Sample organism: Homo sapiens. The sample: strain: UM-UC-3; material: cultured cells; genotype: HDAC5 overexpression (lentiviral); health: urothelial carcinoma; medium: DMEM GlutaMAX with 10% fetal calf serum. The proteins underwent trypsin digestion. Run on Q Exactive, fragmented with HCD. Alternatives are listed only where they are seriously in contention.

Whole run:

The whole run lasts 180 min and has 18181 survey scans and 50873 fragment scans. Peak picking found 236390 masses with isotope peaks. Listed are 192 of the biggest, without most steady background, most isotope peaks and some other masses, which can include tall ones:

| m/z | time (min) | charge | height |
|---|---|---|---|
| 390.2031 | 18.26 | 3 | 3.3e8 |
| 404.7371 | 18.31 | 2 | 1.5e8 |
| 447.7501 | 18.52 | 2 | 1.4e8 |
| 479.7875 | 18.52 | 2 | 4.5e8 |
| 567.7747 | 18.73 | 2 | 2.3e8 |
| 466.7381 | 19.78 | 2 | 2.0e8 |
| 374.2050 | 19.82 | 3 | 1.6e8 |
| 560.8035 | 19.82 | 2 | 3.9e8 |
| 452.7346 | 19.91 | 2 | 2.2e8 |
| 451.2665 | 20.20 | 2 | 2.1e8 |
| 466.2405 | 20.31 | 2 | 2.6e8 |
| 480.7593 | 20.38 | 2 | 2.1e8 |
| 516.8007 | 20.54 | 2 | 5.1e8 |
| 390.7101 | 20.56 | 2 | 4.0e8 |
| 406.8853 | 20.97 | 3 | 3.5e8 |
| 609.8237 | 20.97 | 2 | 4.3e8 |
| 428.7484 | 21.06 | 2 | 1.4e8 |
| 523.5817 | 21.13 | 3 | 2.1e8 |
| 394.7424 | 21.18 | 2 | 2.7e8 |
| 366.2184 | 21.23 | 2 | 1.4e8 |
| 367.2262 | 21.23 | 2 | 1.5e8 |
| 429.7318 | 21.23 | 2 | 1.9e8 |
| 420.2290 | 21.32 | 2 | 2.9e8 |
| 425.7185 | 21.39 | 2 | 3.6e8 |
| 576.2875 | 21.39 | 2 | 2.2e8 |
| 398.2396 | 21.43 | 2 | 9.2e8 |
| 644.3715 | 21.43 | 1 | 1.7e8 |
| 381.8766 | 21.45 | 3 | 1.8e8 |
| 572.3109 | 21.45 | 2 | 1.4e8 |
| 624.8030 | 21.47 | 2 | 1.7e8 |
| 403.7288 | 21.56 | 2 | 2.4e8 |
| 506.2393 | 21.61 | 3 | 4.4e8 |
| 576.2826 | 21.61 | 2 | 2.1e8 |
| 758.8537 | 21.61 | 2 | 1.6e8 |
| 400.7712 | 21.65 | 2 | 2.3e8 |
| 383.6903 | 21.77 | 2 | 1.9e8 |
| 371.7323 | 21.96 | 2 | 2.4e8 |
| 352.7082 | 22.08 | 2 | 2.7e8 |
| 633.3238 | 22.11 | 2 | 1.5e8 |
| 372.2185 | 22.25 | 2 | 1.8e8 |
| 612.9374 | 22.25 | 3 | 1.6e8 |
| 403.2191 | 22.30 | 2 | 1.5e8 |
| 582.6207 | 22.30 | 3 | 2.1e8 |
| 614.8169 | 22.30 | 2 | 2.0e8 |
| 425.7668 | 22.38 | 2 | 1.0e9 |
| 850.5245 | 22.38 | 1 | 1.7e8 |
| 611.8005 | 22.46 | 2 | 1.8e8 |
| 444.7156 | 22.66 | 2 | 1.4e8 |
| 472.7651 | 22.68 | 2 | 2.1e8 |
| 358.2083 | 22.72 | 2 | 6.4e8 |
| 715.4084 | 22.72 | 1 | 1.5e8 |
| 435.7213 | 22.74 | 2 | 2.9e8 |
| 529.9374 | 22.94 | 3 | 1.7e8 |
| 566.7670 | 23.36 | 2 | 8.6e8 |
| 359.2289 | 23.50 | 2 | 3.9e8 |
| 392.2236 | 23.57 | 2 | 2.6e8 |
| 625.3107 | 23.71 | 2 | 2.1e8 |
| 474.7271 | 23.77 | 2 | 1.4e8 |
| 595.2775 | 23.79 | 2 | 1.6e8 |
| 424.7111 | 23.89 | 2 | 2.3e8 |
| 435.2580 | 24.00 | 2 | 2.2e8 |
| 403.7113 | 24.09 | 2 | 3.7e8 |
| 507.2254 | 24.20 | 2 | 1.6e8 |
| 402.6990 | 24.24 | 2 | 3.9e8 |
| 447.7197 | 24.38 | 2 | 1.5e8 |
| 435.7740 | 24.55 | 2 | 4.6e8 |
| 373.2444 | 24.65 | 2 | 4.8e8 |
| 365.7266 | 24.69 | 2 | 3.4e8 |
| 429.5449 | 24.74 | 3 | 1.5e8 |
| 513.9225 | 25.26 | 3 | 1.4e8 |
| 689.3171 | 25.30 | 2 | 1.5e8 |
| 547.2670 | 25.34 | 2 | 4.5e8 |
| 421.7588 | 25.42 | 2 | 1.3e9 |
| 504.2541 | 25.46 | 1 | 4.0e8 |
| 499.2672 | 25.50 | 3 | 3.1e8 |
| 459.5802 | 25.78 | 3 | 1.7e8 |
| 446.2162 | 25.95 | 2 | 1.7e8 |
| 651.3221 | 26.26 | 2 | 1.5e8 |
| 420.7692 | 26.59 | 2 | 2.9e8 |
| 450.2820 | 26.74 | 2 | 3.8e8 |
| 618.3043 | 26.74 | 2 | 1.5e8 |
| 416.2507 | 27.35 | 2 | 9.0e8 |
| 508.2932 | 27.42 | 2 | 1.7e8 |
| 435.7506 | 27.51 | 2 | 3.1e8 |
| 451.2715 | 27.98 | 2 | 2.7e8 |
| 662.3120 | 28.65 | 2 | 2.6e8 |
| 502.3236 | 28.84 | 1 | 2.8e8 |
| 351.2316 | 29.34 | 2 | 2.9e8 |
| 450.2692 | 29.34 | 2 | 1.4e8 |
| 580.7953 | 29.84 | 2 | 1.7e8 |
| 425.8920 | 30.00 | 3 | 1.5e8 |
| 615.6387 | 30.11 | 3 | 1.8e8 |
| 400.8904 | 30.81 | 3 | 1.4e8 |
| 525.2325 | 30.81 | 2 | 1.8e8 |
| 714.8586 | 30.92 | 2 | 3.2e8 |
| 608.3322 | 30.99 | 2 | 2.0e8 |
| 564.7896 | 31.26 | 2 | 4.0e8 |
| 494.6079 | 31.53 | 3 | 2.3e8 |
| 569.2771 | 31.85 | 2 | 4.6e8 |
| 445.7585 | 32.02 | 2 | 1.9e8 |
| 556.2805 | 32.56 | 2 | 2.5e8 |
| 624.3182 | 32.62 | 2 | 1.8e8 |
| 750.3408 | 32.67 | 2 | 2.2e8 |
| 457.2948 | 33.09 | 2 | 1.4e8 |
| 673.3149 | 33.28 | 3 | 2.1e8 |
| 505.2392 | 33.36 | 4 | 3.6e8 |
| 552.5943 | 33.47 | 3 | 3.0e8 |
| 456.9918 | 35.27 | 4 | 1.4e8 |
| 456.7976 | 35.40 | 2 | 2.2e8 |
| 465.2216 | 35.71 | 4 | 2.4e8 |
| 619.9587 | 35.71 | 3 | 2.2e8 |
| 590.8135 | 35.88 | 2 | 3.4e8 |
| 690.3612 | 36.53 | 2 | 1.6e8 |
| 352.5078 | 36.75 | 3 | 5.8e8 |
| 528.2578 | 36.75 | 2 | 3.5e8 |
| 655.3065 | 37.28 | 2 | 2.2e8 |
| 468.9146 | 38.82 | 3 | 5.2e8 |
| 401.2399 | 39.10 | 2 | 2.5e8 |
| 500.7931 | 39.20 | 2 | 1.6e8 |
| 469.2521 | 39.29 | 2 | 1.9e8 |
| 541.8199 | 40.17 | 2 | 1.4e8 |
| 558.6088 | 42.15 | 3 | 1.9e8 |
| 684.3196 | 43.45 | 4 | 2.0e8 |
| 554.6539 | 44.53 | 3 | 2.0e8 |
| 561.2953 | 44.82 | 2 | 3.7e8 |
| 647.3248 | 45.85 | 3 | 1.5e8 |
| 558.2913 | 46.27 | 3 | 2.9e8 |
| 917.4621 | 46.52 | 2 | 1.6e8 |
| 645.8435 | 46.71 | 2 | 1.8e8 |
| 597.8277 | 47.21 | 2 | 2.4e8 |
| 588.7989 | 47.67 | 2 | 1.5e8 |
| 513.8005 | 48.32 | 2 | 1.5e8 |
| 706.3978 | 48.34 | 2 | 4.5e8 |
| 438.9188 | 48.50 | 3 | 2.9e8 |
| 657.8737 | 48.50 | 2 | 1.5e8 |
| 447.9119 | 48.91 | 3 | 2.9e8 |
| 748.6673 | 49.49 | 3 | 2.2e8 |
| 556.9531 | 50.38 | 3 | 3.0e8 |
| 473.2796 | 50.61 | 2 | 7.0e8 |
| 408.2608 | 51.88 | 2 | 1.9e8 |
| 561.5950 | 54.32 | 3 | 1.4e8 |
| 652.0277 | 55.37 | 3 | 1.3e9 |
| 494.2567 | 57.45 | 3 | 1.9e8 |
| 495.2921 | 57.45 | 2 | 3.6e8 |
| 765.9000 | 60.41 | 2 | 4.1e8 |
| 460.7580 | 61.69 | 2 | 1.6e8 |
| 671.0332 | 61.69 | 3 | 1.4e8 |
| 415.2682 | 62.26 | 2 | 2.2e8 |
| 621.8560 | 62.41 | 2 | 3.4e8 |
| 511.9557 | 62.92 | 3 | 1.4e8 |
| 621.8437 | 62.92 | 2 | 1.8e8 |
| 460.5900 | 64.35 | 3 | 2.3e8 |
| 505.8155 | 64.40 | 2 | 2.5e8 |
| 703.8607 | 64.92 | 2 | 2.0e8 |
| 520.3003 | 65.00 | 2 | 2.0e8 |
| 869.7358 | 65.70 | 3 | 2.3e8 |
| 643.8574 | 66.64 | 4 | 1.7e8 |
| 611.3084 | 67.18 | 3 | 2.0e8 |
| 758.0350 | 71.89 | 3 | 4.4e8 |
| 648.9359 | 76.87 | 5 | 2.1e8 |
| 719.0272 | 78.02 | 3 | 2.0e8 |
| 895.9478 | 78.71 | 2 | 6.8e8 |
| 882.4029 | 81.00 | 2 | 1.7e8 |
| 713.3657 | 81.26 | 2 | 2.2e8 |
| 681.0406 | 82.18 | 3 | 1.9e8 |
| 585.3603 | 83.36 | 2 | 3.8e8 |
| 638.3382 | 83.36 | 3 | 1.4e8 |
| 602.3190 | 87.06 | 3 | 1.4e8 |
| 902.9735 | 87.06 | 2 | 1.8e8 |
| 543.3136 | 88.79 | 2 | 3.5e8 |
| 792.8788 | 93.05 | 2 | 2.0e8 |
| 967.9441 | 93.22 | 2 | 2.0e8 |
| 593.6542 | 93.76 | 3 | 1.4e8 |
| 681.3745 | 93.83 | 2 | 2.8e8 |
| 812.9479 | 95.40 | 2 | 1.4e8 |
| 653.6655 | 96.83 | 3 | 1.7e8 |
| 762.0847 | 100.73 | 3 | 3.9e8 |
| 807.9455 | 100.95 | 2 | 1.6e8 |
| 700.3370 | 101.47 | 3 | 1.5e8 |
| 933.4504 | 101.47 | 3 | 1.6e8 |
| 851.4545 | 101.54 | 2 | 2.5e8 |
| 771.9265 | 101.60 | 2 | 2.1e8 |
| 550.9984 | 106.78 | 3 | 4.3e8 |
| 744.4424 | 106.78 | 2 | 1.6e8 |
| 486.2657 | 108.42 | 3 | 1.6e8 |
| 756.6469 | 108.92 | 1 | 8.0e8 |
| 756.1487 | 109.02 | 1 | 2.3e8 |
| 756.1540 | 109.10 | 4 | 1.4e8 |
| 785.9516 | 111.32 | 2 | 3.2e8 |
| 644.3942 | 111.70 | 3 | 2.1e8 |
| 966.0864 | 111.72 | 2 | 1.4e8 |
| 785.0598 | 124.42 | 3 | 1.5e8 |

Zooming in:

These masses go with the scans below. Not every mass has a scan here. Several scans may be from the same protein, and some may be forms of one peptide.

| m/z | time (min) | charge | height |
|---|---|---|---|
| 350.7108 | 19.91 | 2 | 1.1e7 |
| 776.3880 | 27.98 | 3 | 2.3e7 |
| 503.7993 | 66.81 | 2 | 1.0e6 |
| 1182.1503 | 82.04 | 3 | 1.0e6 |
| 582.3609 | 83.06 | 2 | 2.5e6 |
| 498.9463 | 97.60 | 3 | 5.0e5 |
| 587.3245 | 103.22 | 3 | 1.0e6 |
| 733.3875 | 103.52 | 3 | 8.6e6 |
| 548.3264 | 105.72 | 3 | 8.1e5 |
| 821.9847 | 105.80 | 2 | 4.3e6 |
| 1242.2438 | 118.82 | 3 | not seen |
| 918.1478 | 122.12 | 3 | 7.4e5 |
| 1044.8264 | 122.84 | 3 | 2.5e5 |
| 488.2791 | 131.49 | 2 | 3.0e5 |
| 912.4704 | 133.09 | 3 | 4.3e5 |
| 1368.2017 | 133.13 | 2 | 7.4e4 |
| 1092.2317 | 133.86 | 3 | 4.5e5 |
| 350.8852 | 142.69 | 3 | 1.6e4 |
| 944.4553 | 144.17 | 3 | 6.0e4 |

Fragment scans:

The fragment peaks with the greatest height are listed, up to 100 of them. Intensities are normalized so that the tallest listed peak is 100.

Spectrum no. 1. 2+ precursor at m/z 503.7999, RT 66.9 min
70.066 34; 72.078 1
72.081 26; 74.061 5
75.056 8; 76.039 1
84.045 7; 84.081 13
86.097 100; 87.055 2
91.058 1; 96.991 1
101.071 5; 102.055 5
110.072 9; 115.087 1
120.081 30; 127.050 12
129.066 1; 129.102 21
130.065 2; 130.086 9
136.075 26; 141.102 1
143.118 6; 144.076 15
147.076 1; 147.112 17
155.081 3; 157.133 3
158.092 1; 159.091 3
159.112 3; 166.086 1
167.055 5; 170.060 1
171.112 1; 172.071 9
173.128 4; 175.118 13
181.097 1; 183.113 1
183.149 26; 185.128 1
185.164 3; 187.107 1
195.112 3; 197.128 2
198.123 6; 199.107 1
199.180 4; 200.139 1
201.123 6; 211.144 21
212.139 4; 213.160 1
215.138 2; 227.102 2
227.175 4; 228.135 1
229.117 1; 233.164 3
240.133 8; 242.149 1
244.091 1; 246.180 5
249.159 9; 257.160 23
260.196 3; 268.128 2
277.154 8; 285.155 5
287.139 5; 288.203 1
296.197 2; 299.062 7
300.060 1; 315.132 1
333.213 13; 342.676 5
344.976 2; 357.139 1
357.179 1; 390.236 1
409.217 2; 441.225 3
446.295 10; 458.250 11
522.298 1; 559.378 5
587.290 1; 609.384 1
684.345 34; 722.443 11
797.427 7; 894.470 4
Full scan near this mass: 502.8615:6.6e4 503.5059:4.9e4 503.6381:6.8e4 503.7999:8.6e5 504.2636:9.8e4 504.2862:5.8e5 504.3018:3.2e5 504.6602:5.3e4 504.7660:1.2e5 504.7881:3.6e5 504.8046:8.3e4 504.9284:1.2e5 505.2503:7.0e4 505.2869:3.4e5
Candidate: [+57.0215]-NLYIISVK [highly likely, 90%]
Protein: Large ribosomal subunit protein uL14 (RPL23, P62829)
Peak assignments:
y1 147.112
y2 246.180
y3 333.213
y4 446.295
y5 559.378
y6 722.443
b1 172.071
b2 285.155
y1-18 129.102
y1-17 130.086
y4-17(2+) 215.138
b2-17 268.128
a1 144.076
a2 257.160
internal LYI 390.236
imm(V) 72.081
imm(K-17) 84.081
imm(L/I) 86.097
imm(N) 87.055
imm(Y) 136.075

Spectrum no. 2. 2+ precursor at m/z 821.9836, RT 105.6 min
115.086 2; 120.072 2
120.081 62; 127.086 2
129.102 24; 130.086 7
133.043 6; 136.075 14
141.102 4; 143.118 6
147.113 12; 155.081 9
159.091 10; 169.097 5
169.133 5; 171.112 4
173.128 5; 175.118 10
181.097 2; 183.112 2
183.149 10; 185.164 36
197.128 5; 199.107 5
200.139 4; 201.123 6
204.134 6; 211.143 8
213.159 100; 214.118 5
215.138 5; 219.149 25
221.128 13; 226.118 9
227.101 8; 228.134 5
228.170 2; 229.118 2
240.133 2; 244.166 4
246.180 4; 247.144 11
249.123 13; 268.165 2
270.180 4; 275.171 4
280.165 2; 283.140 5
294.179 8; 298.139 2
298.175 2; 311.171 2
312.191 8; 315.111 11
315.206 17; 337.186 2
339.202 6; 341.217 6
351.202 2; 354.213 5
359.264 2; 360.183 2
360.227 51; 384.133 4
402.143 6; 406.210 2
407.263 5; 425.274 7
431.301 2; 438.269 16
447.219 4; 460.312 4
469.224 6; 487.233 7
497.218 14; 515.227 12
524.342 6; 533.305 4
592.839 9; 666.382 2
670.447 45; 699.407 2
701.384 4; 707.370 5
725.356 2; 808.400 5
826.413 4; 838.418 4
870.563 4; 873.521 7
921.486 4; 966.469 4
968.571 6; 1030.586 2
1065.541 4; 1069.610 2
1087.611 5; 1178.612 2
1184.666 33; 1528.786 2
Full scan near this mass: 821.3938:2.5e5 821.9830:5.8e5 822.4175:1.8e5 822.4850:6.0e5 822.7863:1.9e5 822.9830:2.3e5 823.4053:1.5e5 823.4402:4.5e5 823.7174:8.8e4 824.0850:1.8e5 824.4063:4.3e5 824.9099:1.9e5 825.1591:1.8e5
Candidate: IVFVPGC[+57.0215]SIPLTIVK [almost certain, 99%]
Protein: Arginine--tRNA ligase, cytoplasmic (RARS1, P54136)
Peak assignments:
y1 147.113
y2 246.180
y3 359.264
y4 460.312
y6 670.447
y8 870.563
y9 1030.586
y10 1087.611
y11 1184.666
y11(2+) 592.839
b2 213.159
b3 360.227
y1-18 129.102
y1-17 130.086
y2-18 228.170
y10-18 1069.610
a2 185.164
internal PG-28 127.086
internal PG 155.081
internal VP-28 169.133
internal SI-28 173.128
internal SI-18 183.112
internal IP-28 183.149
internal VP 197.128
internal SI 201.123
internal IP 211.143
internal LT 215.138
internal VF-28 219.149
internal VF 247.144
internal SIP-18 280.165
internal PLT-18 294.179
internal SIP 298.175
internal PLT 312.191
internal PGC[+57.0215] 315.111
internal PGC[+57.0215]S 402.143
internal IPLT 425.274
internal PGC[+57.0215]SI 515.227
internal PLTIV 524.342
imm(F) 120.081
imm(C(cam)) 133.043
Looks chimeric with: GIPLATGDTSPEPELLPGAPLPPPK [z=3] - b2 171.112, y2 244.166, b3 268.165, y3 341.217, y4 438.269, y9 873.521

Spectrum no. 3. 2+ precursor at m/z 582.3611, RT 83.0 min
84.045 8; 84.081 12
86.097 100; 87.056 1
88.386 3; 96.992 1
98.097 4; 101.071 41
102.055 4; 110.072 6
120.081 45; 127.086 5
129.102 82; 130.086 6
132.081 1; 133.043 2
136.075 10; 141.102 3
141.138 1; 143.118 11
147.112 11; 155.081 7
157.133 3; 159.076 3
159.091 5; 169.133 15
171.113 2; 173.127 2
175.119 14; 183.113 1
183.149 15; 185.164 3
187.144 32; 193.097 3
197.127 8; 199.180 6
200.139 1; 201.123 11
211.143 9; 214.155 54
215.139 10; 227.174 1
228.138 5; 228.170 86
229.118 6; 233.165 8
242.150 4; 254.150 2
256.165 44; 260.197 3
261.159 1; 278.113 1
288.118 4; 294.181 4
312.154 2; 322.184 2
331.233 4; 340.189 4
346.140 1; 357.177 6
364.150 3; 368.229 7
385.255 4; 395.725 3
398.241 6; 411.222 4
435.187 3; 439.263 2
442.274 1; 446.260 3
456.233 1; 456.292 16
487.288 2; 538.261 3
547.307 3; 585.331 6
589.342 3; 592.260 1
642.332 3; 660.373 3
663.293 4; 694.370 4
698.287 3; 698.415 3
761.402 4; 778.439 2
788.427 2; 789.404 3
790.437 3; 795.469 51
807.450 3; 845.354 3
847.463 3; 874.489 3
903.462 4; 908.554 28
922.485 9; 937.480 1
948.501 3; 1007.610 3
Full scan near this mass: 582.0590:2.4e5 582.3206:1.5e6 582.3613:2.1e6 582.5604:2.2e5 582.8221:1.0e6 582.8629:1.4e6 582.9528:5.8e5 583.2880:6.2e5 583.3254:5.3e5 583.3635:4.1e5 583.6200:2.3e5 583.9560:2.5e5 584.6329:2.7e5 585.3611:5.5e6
Candidate: [+57.0215]-VVLPIEAPIR [more likely than not, 65%]; alternatively none of these [less likely, 35%]
Protein: Cytochrome c oxidase subunit 2 (MT-CO2, P00403), if the peptide is right
Peak assignments:
y1 175.119
y3 385.255
y4 456.292
y5 585.331
y6 698.415
y7 795.469
y7(2+) 398.241
y8 908.554
b2 256.165
y3-17 368.229
y4-17 439.263
y7-17 778.439
a1 129.102
a2 228.170
internal LP-28 183.149
internal LP 211.143
internal PIEA 411.222
imm(E-18) 84.045
imm(L/I) 86.097
imm(E) 102.055

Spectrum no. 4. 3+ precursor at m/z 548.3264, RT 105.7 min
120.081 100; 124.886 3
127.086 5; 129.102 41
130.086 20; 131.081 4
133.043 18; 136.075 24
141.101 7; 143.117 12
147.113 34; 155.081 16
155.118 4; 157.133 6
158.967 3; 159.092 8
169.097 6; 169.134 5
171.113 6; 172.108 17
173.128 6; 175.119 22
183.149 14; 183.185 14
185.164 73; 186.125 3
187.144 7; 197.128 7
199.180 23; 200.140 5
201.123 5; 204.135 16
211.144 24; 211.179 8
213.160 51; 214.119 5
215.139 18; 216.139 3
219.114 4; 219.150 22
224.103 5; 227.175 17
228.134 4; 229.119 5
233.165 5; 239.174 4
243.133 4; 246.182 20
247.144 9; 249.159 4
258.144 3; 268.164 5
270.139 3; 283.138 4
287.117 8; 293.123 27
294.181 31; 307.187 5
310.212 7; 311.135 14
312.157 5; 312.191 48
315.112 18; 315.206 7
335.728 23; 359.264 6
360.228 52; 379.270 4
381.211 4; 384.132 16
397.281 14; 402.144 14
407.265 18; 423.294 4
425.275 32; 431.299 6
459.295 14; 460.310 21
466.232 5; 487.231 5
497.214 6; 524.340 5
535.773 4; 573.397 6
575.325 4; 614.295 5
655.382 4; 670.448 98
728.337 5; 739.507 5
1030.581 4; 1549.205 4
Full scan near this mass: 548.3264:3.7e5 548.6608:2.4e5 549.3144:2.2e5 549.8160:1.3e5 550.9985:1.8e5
Same neutral mass as scan 2, in a different charge state and at about the same time. The peaks in common include scan 2's b2, b3, y1, y2, y3, y4 and y6.
Candidate: IVFVPGC[+57.0215]SIPLTIVK [almost certain, 99%]
Protein: Arginine--tRNA ligase, cytoplasmic (RARS1, P54136)
Peak assignments:
y1 147.113
y2 246.182
y3 359.264
y4 460.310
y5 573.397
y6 670.448
y6(2+) 335.728
b2 213.160
b3 360.228
b4 459.295
y1-18 129.102
y1-17 130.086
a2 185.164
a4 431.299
internal PLT-18 294.181
internal PLT 312.191
internal PGC[+57.0215] 315.112
internal PGC[+57.0215]S 402.144
internal IPLT 425.275
internal PLTIV 524.340
imm(F) 120.081
imm(C(cam)) 133.043

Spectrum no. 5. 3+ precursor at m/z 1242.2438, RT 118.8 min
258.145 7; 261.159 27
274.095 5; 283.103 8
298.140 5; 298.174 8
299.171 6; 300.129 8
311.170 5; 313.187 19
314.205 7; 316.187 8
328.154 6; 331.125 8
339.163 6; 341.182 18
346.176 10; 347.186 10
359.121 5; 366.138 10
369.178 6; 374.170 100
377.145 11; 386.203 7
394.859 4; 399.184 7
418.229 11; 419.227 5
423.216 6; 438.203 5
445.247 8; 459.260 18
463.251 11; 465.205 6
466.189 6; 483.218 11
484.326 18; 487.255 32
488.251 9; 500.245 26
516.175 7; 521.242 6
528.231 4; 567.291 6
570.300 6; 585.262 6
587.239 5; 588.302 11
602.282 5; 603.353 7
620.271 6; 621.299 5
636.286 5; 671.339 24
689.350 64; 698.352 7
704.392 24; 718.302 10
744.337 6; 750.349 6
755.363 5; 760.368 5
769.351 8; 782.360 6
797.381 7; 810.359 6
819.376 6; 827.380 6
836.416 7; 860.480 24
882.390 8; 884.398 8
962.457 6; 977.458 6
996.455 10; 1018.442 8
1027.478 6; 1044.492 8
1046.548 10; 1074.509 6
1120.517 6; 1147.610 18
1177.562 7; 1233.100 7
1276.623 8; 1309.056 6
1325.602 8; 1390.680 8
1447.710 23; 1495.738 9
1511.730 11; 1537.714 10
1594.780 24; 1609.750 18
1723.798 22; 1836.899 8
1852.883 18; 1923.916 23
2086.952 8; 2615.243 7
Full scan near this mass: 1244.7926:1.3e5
Candidate: SGTIFDNFLITNDEAYAEEFGNETWGVTK[+57.0215]AAEK [highly likely, 90%]
Protein: Calreticulin (CALR, P27797)
Peak assignments:
y3 347.186
y4 418.229
y5 603.353
y6 704.392
y8 860.480
y9 1046.548
y10 1147.610
y12 1390.680
y13 1447.710
y14 1594.780
y15 1723.798
y16 1852.883
y17 1923.916
y17(2+) 962.457
y18 2086.952
b6 621.299
b8 882.390
y2-18 258.145
b4-18 341.182
b5-18 488.251
b7-17 718.302
b9-18 977.458
internal TND 331.125
internal NDE 359.121
internal FDN 377.145
internal GTIF 419.227

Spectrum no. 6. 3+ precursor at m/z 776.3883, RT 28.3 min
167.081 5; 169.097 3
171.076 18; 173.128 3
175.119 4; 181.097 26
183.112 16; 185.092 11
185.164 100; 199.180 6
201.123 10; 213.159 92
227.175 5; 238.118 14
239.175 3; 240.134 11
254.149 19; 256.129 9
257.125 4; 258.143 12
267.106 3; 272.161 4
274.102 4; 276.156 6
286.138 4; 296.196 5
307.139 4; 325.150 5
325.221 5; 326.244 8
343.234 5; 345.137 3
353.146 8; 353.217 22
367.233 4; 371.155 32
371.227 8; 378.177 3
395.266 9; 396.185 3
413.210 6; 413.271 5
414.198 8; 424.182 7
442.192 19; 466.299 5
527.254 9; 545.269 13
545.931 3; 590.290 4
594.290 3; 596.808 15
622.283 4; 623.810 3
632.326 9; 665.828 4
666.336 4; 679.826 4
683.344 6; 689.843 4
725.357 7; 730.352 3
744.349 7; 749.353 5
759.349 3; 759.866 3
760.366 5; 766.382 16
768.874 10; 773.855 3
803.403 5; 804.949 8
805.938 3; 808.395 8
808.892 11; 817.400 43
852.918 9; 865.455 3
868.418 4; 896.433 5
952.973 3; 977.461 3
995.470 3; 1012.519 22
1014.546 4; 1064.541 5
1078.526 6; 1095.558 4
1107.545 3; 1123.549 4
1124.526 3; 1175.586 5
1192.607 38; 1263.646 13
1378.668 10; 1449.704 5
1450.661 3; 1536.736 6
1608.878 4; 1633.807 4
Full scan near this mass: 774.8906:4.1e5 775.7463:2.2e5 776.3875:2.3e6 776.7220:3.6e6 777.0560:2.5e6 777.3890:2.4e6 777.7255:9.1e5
Candidate: LEVNM[+15.9949]QAMKAQFERDLQTR isolated at M+3 [less likely, 20%]; alternatively LEVNMQAM[+15.9949]KAQFERDLQTR isolated at M+3 [less likely, 10%]; alternatively none of these [more likely than not, 70%]
The fragments leave the site open.
Protein: Myosin-10 (MYH10, P35580), if the peptide is right
Peak assignments (best match):
y1 175.119
y5 632.326
y8 1064.541
y9 1192.607
y9(2+) 596.808
y10 1263.646
b13 1536.736
b13(2+) 768.874
y9-17 1175.586
y10-17(2+) 623.810
y14-17(2+) 852.918
b11-17(2+) 622.283
b13-18(2+) 759.866
b13-18(2+) 13C 760.366

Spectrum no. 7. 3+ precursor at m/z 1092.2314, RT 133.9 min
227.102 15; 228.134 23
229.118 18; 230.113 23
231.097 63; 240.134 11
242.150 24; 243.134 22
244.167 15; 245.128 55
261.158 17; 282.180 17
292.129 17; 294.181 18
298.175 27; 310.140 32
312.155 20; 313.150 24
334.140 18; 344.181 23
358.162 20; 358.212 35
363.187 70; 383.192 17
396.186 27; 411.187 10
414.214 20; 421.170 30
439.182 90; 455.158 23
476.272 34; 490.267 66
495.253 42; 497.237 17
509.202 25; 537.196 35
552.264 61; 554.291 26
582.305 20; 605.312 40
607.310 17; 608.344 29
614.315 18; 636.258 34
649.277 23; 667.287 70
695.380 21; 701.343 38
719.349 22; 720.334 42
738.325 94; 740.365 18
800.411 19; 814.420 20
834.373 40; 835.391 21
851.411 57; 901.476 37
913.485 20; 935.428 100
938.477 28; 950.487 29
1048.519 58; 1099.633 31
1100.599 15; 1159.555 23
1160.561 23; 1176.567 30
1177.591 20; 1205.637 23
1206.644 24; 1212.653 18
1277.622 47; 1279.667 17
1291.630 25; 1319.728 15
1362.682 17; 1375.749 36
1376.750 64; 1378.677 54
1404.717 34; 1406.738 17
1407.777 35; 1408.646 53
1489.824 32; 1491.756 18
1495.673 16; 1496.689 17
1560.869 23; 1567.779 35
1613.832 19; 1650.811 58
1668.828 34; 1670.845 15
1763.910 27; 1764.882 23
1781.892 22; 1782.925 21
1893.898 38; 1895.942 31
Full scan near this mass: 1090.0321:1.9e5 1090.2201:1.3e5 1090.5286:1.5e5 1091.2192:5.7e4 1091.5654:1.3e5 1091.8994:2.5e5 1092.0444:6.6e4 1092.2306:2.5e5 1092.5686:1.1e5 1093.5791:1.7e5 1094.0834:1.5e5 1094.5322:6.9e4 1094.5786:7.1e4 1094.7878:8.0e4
Candidate: unknown

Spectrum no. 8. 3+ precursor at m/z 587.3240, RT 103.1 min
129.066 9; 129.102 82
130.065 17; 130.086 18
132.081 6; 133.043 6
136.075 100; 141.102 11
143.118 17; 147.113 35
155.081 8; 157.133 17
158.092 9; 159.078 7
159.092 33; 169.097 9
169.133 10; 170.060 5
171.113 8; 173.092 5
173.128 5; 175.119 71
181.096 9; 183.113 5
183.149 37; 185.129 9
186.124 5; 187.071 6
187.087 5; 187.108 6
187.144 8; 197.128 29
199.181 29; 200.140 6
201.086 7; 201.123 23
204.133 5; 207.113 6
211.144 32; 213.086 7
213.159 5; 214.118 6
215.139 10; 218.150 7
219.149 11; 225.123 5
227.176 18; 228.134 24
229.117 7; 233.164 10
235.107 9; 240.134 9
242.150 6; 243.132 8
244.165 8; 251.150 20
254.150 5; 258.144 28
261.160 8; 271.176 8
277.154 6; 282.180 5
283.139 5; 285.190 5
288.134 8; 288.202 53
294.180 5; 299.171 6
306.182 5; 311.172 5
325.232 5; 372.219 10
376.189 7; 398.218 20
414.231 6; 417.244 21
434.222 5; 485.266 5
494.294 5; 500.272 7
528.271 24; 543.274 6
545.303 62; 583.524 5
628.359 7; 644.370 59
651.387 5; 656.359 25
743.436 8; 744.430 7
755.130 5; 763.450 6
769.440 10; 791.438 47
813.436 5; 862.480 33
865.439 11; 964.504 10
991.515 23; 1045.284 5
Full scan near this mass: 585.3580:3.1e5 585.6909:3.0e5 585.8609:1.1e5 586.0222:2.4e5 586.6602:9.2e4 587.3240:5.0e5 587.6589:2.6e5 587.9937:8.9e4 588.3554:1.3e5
Candidate: [+57.0215]-VKEEIIEAFVQELR [more likely than not, 70%]; alternatively none of these [less likely, 30%]
Protein: Vasodilator-stimulated phosphoprotein (VASP, P50552), if the peptide is right
Peak assignments:
y1 175.119
y2 288.202
y3 417.244
y4 545.303
y5 644.370
y6 791.438
y7 862.480
y8 991.515
b2 285.190
b3 414.231
b4 543.274
b5 656.359
b6 769.440
b8(2+) 485.266
y1-17 158.092
y2-17 271.176
y4-17 528.271
a1 129.102
internal KEEI 500.272

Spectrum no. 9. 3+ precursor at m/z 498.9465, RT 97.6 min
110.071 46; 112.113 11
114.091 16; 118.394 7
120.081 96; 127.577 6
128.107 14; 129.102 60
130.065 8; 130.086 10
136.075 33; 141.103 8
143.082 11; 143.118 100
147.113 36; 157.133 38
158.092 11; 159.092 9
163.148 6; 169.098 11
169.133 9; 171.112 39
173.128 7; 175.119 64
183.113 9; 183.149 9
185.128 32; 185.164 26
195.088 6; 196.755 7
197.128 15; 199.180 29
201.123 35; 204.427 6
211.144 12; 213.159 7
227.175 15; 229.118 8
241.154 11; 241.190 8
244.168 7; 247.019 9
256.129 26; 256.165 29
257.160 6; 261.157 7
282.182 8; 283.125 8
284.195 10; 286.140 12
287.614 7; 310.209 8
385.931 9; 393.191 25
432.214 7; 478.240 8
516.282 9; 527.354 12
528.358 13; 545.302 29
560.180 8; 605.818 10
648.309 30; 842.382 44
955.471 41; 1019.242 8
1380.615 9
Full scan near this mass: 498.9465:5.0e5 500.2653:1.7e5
Candidate: GLLAALLGHWEASR isolated at M+1 [almost certain, 99%]
Protein: Integrator complex subunit 5 (INTS5, Q6P9B9)
Peak assignments:
y1 175.119
y5 648.309
y6(2+) 393.191
y7 842.382
y8 955.471
y8(2+) 478.240
y11(2+) 605.818
b2 171.112
b3 284.195
y1-17 158.092
a2 143.118
internal LAA 256.165
imm(H) 110.071
imm(W) 159.092

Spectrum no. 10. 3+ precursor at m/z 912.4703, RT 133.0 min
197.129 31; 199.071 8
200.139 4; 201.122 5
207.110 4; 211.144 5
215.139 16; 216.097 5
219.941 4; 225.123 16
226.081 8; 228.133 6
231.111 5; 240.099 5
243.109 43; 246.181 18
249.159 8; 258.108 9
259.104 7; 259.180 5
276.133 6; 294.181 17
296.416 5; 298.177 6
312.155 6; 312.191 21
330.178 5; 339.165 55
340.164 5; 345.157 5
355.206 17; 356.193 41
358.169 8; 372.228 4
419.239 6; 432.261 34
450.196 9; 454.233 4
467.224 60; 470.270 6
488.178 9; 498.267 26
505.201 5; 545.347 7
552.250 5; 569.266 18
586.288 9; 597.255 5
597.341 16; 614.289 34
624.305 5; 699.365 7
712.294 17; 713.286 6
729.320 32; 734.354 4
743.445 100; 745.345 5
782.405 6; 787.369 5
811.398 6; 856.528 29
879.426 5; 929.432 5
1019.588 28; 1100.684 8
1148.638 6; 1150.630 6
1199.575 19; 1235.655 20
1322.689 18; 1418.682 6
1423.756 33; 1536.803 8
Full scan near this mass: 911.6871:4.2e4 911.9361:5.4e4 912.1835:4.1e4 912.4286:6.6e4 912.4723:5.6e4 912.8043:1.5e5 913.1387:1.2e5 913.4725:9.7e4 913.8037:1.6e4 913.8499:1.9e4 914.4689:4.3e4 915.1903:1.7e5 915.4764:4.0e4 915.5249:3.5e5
Candidate: [-17.0265]-QINQFDLSGNVITSSEYLPTLWVK [almost certain, 99%]
Protein: BOS complex subunit NOMO2 (NOMO2, Q5JPE7) (or a close relative)
Peak assignments:
y2 246.181
y3 432.261
y4 545.347
y6 743.445
y6(2+) 372.228
y7 856.528
y8 1019.588
y9 1148.638
y10 1235.655
y11 1322.689
y12 1423.756
y13 1536.803
b2 225.123
b3 339.165
b4 467.224
b5 614.289
b6 729.320
b8 929.432
b11 1199.575
b2-18 207.110
b4-17 450.196
b5-17 597.255
b6-17 712.294
a2 197.129
internal IN-28 200.139
internal LS 201.122
internal LP 211.144
internal IT 215.139
internal IN 228.133
internal NQ 243.109
internal SGN 259.104
internal QF 276.133
internal LPT-18 294.181
internal LPT 312.191
internal INQ 356.193
internal SGNV 358.169
internal PTLW 498.267
internal NQFD 505.201
internal PTLWV 597.341

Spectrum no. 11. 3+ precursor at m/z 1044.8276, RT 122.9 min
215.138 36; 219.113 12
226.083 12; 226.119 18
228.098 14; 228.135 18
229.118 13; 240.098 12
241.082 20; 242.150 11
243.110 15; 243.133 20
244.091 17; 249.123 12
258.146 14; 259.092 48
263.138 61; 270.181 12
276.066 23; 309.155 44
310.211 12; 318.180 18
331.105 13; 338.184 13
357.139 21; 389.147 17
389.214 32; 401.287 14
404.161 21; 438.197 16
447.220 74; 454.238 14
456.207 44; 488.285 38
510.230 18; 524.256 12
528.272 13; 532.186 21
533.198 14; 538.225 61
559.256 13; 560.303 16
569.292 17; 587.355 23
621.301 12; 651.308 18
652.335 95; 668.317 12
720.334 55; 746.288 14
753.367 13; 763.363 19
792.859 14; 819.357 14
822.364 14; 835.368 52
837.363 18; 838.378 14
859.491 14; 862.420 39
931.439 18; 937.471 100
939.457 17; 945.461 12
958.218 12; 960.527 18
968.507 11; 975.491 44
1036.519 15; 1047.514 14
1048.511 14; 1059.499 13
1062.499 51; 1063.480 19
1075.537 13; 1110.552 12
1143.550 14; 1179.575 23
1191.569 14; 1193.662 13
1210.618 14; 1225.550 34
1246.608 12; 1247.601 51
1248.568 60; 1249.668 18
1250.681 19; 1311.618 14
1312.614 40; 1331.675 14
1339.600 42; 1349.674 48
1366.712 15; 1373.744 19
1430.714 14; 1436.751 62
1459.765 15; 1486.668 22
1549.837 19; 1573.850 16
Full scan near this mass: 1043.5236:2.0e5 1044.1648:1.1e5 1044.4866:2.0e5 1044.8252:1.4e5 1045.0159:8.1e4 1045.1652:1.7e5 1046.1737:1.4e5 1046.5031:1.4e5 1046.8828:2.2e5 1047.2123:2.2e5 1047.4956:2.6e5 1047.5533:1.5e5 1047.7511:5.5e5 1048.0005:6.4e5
Candidate: VGLFAVC[+57.0215]DIPAGTELTFNYNLDC[+57.0215]LGNEK isolated at M+2 [highly likely, 90%]
Peak assignments:
y4 447.220
y5 560.303
y6 720.334
y7 835.368
y9 1062.499
y10 1225.550
y11 1339.600
y12 1486.668
b3 270.181
b5 488.285
b6 587.355
b8 862.420
b9 975.491
b14 1430.714
y2-18 258.146
internal PAG 226.119
internal GLF 318.180
internal C[+57.0215]DI 389.147
internal PAGTE 456.207
internal PAGTEL 569.292

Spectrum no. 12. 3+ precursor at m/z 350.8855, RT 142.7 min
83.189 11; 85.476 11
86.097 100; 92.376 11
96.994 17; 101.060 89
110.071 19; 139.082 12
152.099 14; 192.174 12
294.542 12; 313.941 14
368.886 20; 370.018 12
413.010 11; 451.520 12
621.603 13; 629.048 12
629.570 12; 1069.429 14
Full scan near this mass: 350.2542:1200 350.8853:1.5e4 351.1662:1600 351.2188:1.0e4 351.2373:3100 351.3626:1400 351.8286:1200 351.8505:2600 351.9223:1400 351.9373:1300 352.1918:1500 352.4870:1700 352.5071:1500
Candidate: IYSQKIGIK isolated at M+1 [about even, 40%]; alternatively none of these [about even, 60%]
Protein: Elongation factor-like GTPase 1 (EFL1, Q7Z2Z2), if the peptide is right
Peak assignments:
imm(L/I) 86.097

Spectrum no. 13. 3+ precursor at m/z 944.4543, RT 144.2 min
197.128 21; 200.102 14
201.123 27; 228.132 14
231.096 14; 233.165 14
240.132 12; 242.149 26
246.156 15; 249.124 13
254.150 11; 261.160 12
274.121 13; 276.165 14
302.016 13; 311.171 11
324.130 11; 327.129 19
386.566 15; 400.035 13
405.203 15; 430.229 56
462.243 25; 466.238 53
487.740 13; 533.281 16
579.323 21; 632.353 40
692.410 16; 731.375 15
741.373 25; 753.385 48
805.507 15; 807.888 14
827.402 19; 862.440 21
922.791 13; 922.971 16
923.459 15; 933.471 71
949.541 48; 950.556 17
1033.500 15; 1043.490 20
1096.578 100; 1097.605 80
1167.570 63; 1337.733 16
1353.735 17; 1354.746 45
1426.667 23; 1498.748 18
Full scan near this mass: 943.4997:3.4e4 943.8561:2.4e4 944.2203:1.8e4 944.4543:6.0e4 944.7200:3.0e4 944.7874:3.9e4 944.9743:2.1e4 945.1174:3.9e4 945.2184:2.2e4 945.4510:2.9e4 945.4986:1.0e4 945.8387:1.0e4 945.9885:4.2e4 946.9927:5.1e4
Candidate: DHAIAATFFSC[+57.0215]IAC[+57.0215]VAYATEVAWTR [highly likely, 90%]
Protein: Myeloid-associated differentiation marker (MYADM, Q96S97)
Peak assignments:
y2 276.165
y3 462.243
y4 533.281
y5 632.353
y7 862.440
y8 933.471
y10 1167.570
y12 1426.667
b3 324.130
b8 827.402
b9(2+) 487.740
b8-18(2+) 405.203
b10-18 1043.490

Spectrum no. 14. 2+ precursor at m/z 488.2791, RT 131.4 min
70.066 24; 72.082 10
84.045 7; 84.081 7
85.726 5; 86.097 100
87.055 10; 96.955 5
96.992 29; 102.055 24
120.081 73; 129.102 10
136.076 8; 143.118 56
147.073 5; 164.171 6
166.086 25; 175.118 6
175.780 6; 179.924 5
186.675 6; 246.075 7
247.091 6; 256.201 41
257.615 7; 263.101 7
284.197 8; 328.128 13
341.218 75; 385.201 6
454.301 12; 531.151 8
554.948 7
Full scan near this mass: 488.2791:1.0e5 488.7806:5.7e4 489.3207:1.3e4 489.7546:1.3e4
Candidate: [+57.0215]-ILGLLENF [about even, 40%]; alternatively none of these [about even, 60%]
Protein: Beta-catenin-like protein 1 (CTNNBL1, Q8WYA6), if the peptide is right
Peak assignments:
y1 166.086
b2 284.197
b3 341.218
b4 454.301
y2-17 263.101
a1 143.118
a2 256.201
imm(E-18) 84.045
imm(L/I) 86.097
imm(N) 87.055
imm(E) 102.055
imm(F) 120.081

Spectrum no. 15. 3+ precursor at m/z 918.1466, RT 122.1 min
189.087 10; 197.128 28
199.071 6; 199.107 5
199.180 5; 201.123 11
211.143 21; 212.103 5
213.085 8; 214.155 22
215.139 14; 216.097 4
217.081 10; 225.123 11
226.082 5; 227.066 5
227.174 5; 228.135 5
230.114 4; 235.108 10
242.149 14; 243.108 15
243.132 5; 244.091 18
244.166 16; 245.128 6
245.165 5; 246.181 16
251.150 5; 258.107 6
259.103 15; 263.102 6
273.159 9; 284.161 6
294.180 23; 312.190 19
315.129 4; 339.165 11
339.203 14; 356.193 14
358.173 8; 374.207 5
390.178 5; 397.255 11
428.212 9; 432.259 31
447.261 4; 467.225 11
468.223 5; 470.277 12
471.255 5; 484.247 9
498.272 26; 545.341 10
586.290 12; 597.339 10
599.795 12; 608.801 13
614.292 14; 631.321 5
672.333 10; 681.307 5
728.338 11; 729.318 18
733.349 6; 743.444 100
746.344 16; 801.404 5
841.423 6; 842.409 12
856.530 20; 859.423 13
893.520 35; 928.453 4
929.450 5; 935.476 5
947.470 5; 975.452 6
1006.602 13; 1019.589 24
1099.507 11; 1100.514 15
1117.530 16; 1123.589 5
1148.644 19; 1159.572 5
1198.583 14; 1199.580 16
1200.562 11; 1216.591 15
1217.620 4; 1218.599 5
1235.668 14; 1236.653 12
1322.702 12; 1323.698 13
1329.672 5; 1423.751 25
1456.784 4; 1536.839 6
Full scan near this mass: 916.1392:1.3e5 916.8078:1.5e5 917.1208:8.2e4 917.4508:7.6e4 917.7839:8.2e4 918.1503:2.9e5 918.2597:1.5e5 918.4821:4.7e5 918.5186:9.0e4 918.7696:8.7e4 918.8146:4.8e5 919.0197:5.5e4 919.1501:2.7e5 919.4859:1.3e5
Compared with scan 10, this peptide measures about 17.03 Da heavier. The peaks in common include scan 10's y4, y6, y7, y8, y9, y10, y11 and y12. Moved by the same mass: scan 10's b2 to 242.149, b3 to 356.193, b4 to 484.247, b5 to 631.321, b6 to 746.344.
Candidate: QINQFDLSGNVITSSEYLPTLWVK [almost certain, 99%]
Protein: BOS complex subunit NOMO2 (NOMO2, Q5JPE7) (or a close relative)
Peak assignments:
y2 246.181
y3 432.259
y4 545.341
y6 743.444
y7 856.530
y8 1019.589
y9 1148.644
y10 1235.668
y11 1322.702
y12 1423.751
y13 1536.839
b2 242.149
b3 356.193
b4 484.247
b5 631.321
b6 746.344
b7 859.423
b10 1117.530
b11 1216.591
b12 1329.672
b2-17 225.123
b3-17 339.165
b4-17 467.225
b5-17 614.292
b6-18 728.338
b6-17 729.318
b7-18 841.423
b7-17 842.409
b8-18 928.453
b8-17 929.450
b10-18 1099.507
b10-17 1100.514
b11-18 1198.583
b11-17 1199.580
a2 214.155
internal TS 189.087
internal IT-18 197.128
internal SE-18 199.071
internal PT 199.107
internal LS 201.123
internal LP 211.143
internal IT 215.139
internal SE 217.081
internal IN 228.135
internal FD-28 235.108
internal NQ 243.108
internal SGN 259.103
internal FD 263.102
internal LPT-18 294.180
internal LPT 312.190
internal SGNV 358.173
internal YLP 374.207
internal NQF 390.178
internal PTLW 498.272
internal PTLWV 597.339
y11 13C 1323.698

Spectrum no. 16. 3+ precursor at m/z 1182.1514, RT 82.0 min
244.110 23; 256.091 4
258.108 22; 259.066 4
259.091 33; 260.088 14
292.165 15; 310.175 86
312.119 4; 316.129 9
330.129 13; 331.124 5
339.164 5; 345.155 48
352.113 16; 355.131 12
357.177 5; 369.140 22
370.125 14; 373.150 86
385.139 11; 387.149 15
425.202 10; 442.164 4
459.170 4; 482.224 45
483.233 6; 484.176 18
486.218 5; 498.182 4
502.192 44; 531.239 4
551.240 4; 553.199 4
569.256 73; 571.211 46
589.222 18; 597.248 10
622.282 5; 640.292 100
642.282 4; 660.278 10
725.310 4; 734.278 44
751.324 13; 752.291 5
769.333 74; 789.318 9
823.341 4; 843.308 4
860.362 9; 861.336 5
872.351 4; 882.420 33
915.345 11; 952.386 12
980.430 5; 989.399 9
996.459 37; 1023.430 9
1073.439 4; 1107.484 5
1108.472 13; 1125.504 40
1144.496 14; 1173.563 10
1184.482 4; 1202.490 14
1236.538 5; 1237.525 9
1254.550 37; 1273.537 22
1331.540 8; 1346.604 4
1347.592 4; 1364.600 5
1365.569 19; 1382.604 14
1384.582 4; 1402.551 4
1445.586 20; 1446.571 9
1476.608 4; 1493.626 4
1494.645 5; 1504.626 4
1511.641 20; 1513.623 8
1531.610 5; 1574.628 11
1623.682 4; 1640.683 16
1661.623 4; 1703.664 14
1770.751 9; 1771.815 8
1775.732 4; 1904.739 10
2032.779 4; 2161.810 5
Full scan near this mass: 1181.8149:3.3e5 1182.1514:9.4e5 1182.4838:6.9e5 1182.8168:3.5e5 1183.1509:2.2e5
Candidate: SGWESYYK[+43.0058]TEGDEEAEEEQEENLEASGDYK [about even, 40%]; alternatively [+43.0058]-SGWESYYKTEGDEEAEEEQEENLEASGDYK [less likely, 10%]; alternatively none of these [about even, 50%]
The fragments leave the site open.
Protein: X-ray repair cross-complementing protein 6 (XRCC6, P12956), if the peptide is right
Peak assignments (best match):
y2 310.175
y3 425.202
y4 482.224
y5 569.256
y6 640.292
y7 769.333
y8 882.420
y9 996.459
y10 1125.504
y11 1254.550
y12 1382.604
y13 1511.641
y14 1640.683
b11 1331.540
b12 1446.571
b16 1904.739
y2-18 292.165
y5-18 551.240
y6-18 622.282
y7-18 751.324
y10-18 1107.484
y10-17 1108.472
y11-18 1236.538
y11-17 1237.525
y12-18 1364.600
y12-17 1365.569
y13-18 1493.626
internal EQ 258.108
internal EE 259.091
internal SGD 260.088
internal EEA-18 312.119
internal WE 316.129
internal EEA 330.129
internal ASGD 331.124
internal ENL-18 339.164
internal ENL 357.177
internal EEQ-18 369.140
internal GWE 373.150
internal EEQ 387.149
internal EEAE 459.170
internal EENL 486.218

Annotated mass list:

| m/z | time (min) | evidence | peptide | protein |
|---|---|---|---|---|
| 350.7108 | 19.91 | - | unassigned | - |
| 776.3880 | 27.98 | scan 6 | LEVNM[+15.9949]QAMKAQFERDLQTR isolated at M+3 (only a guess) | MYH10, if the peptide is right |
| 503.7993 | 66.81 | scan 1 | [+57.0215]-NLYIISVK | RPL23 |
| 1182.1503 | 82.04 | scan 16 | SGWESYYK[+43.0058]TEGDEEAEEEQEENLEASGDYK (only a guess) | XRCC6, if the peptide is right |
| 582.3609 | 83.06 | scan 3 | [+57.0215]-VVLPIEAPIR (uncertain) | MT-CO2, if the peptide is right |
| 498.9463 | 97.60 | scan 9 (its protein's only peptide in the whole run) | GLLAALLGHWEASR isolated at M+1 | INTS5 (rests on one peptide) |
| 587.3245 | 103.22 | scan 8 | [+57.0215]-VKEEIIEAFVQELR (uncertain) | VASP, if the peptide is right |
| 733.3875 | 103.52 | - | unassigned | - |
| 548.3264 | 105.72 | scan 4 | IVFVPGC[+57.0215]SIPLTIVK | RARS1 |
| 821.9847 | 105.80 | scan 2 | IVFVPGC[+57.0215]SIPLTIVK | RARS1 |
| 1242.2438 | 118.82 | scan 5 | SGTIFDNFLITNDEAYAEEFGNETWGVTK[+57.0215]AAEK | CALR |
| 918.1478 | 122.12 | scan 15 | QINQFDLSGNVITSSEYLPTLWVK | NOMO2 (or a close relative) |
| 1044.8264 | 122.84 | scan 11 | VGLFAVC[+57.0215]DIPAGTELTFNYNLDC[+57.0215]LGNEK isolated at M+2 | - |
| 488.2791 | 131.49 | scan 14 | [+57.0215]-ILGLLENF (only a guess) | CTNNBL1, if the peptide is right |
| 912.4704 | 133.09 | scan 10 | [-17.0265]-QINQFDLSGNVITSSEYLPTLWVK | NOMO2 (or a close relative) |
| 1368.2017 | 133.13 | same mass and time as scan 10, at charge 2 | [-17.0265]-QINQFDLSGNVITSSEYLPTLWVK | NOMO2 (or a close relative) |
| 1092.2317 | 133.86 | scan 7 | unassigned | - |
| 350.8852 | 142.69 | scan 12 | IYSQKIGIK isolated at M+1 (only a guess) | EFL1, if the peptide is right |
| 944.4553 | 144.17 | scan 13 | DHAIAATFFSC[+57.0215]IAC[+57.0215]VAYATEVAWTR | MYADM |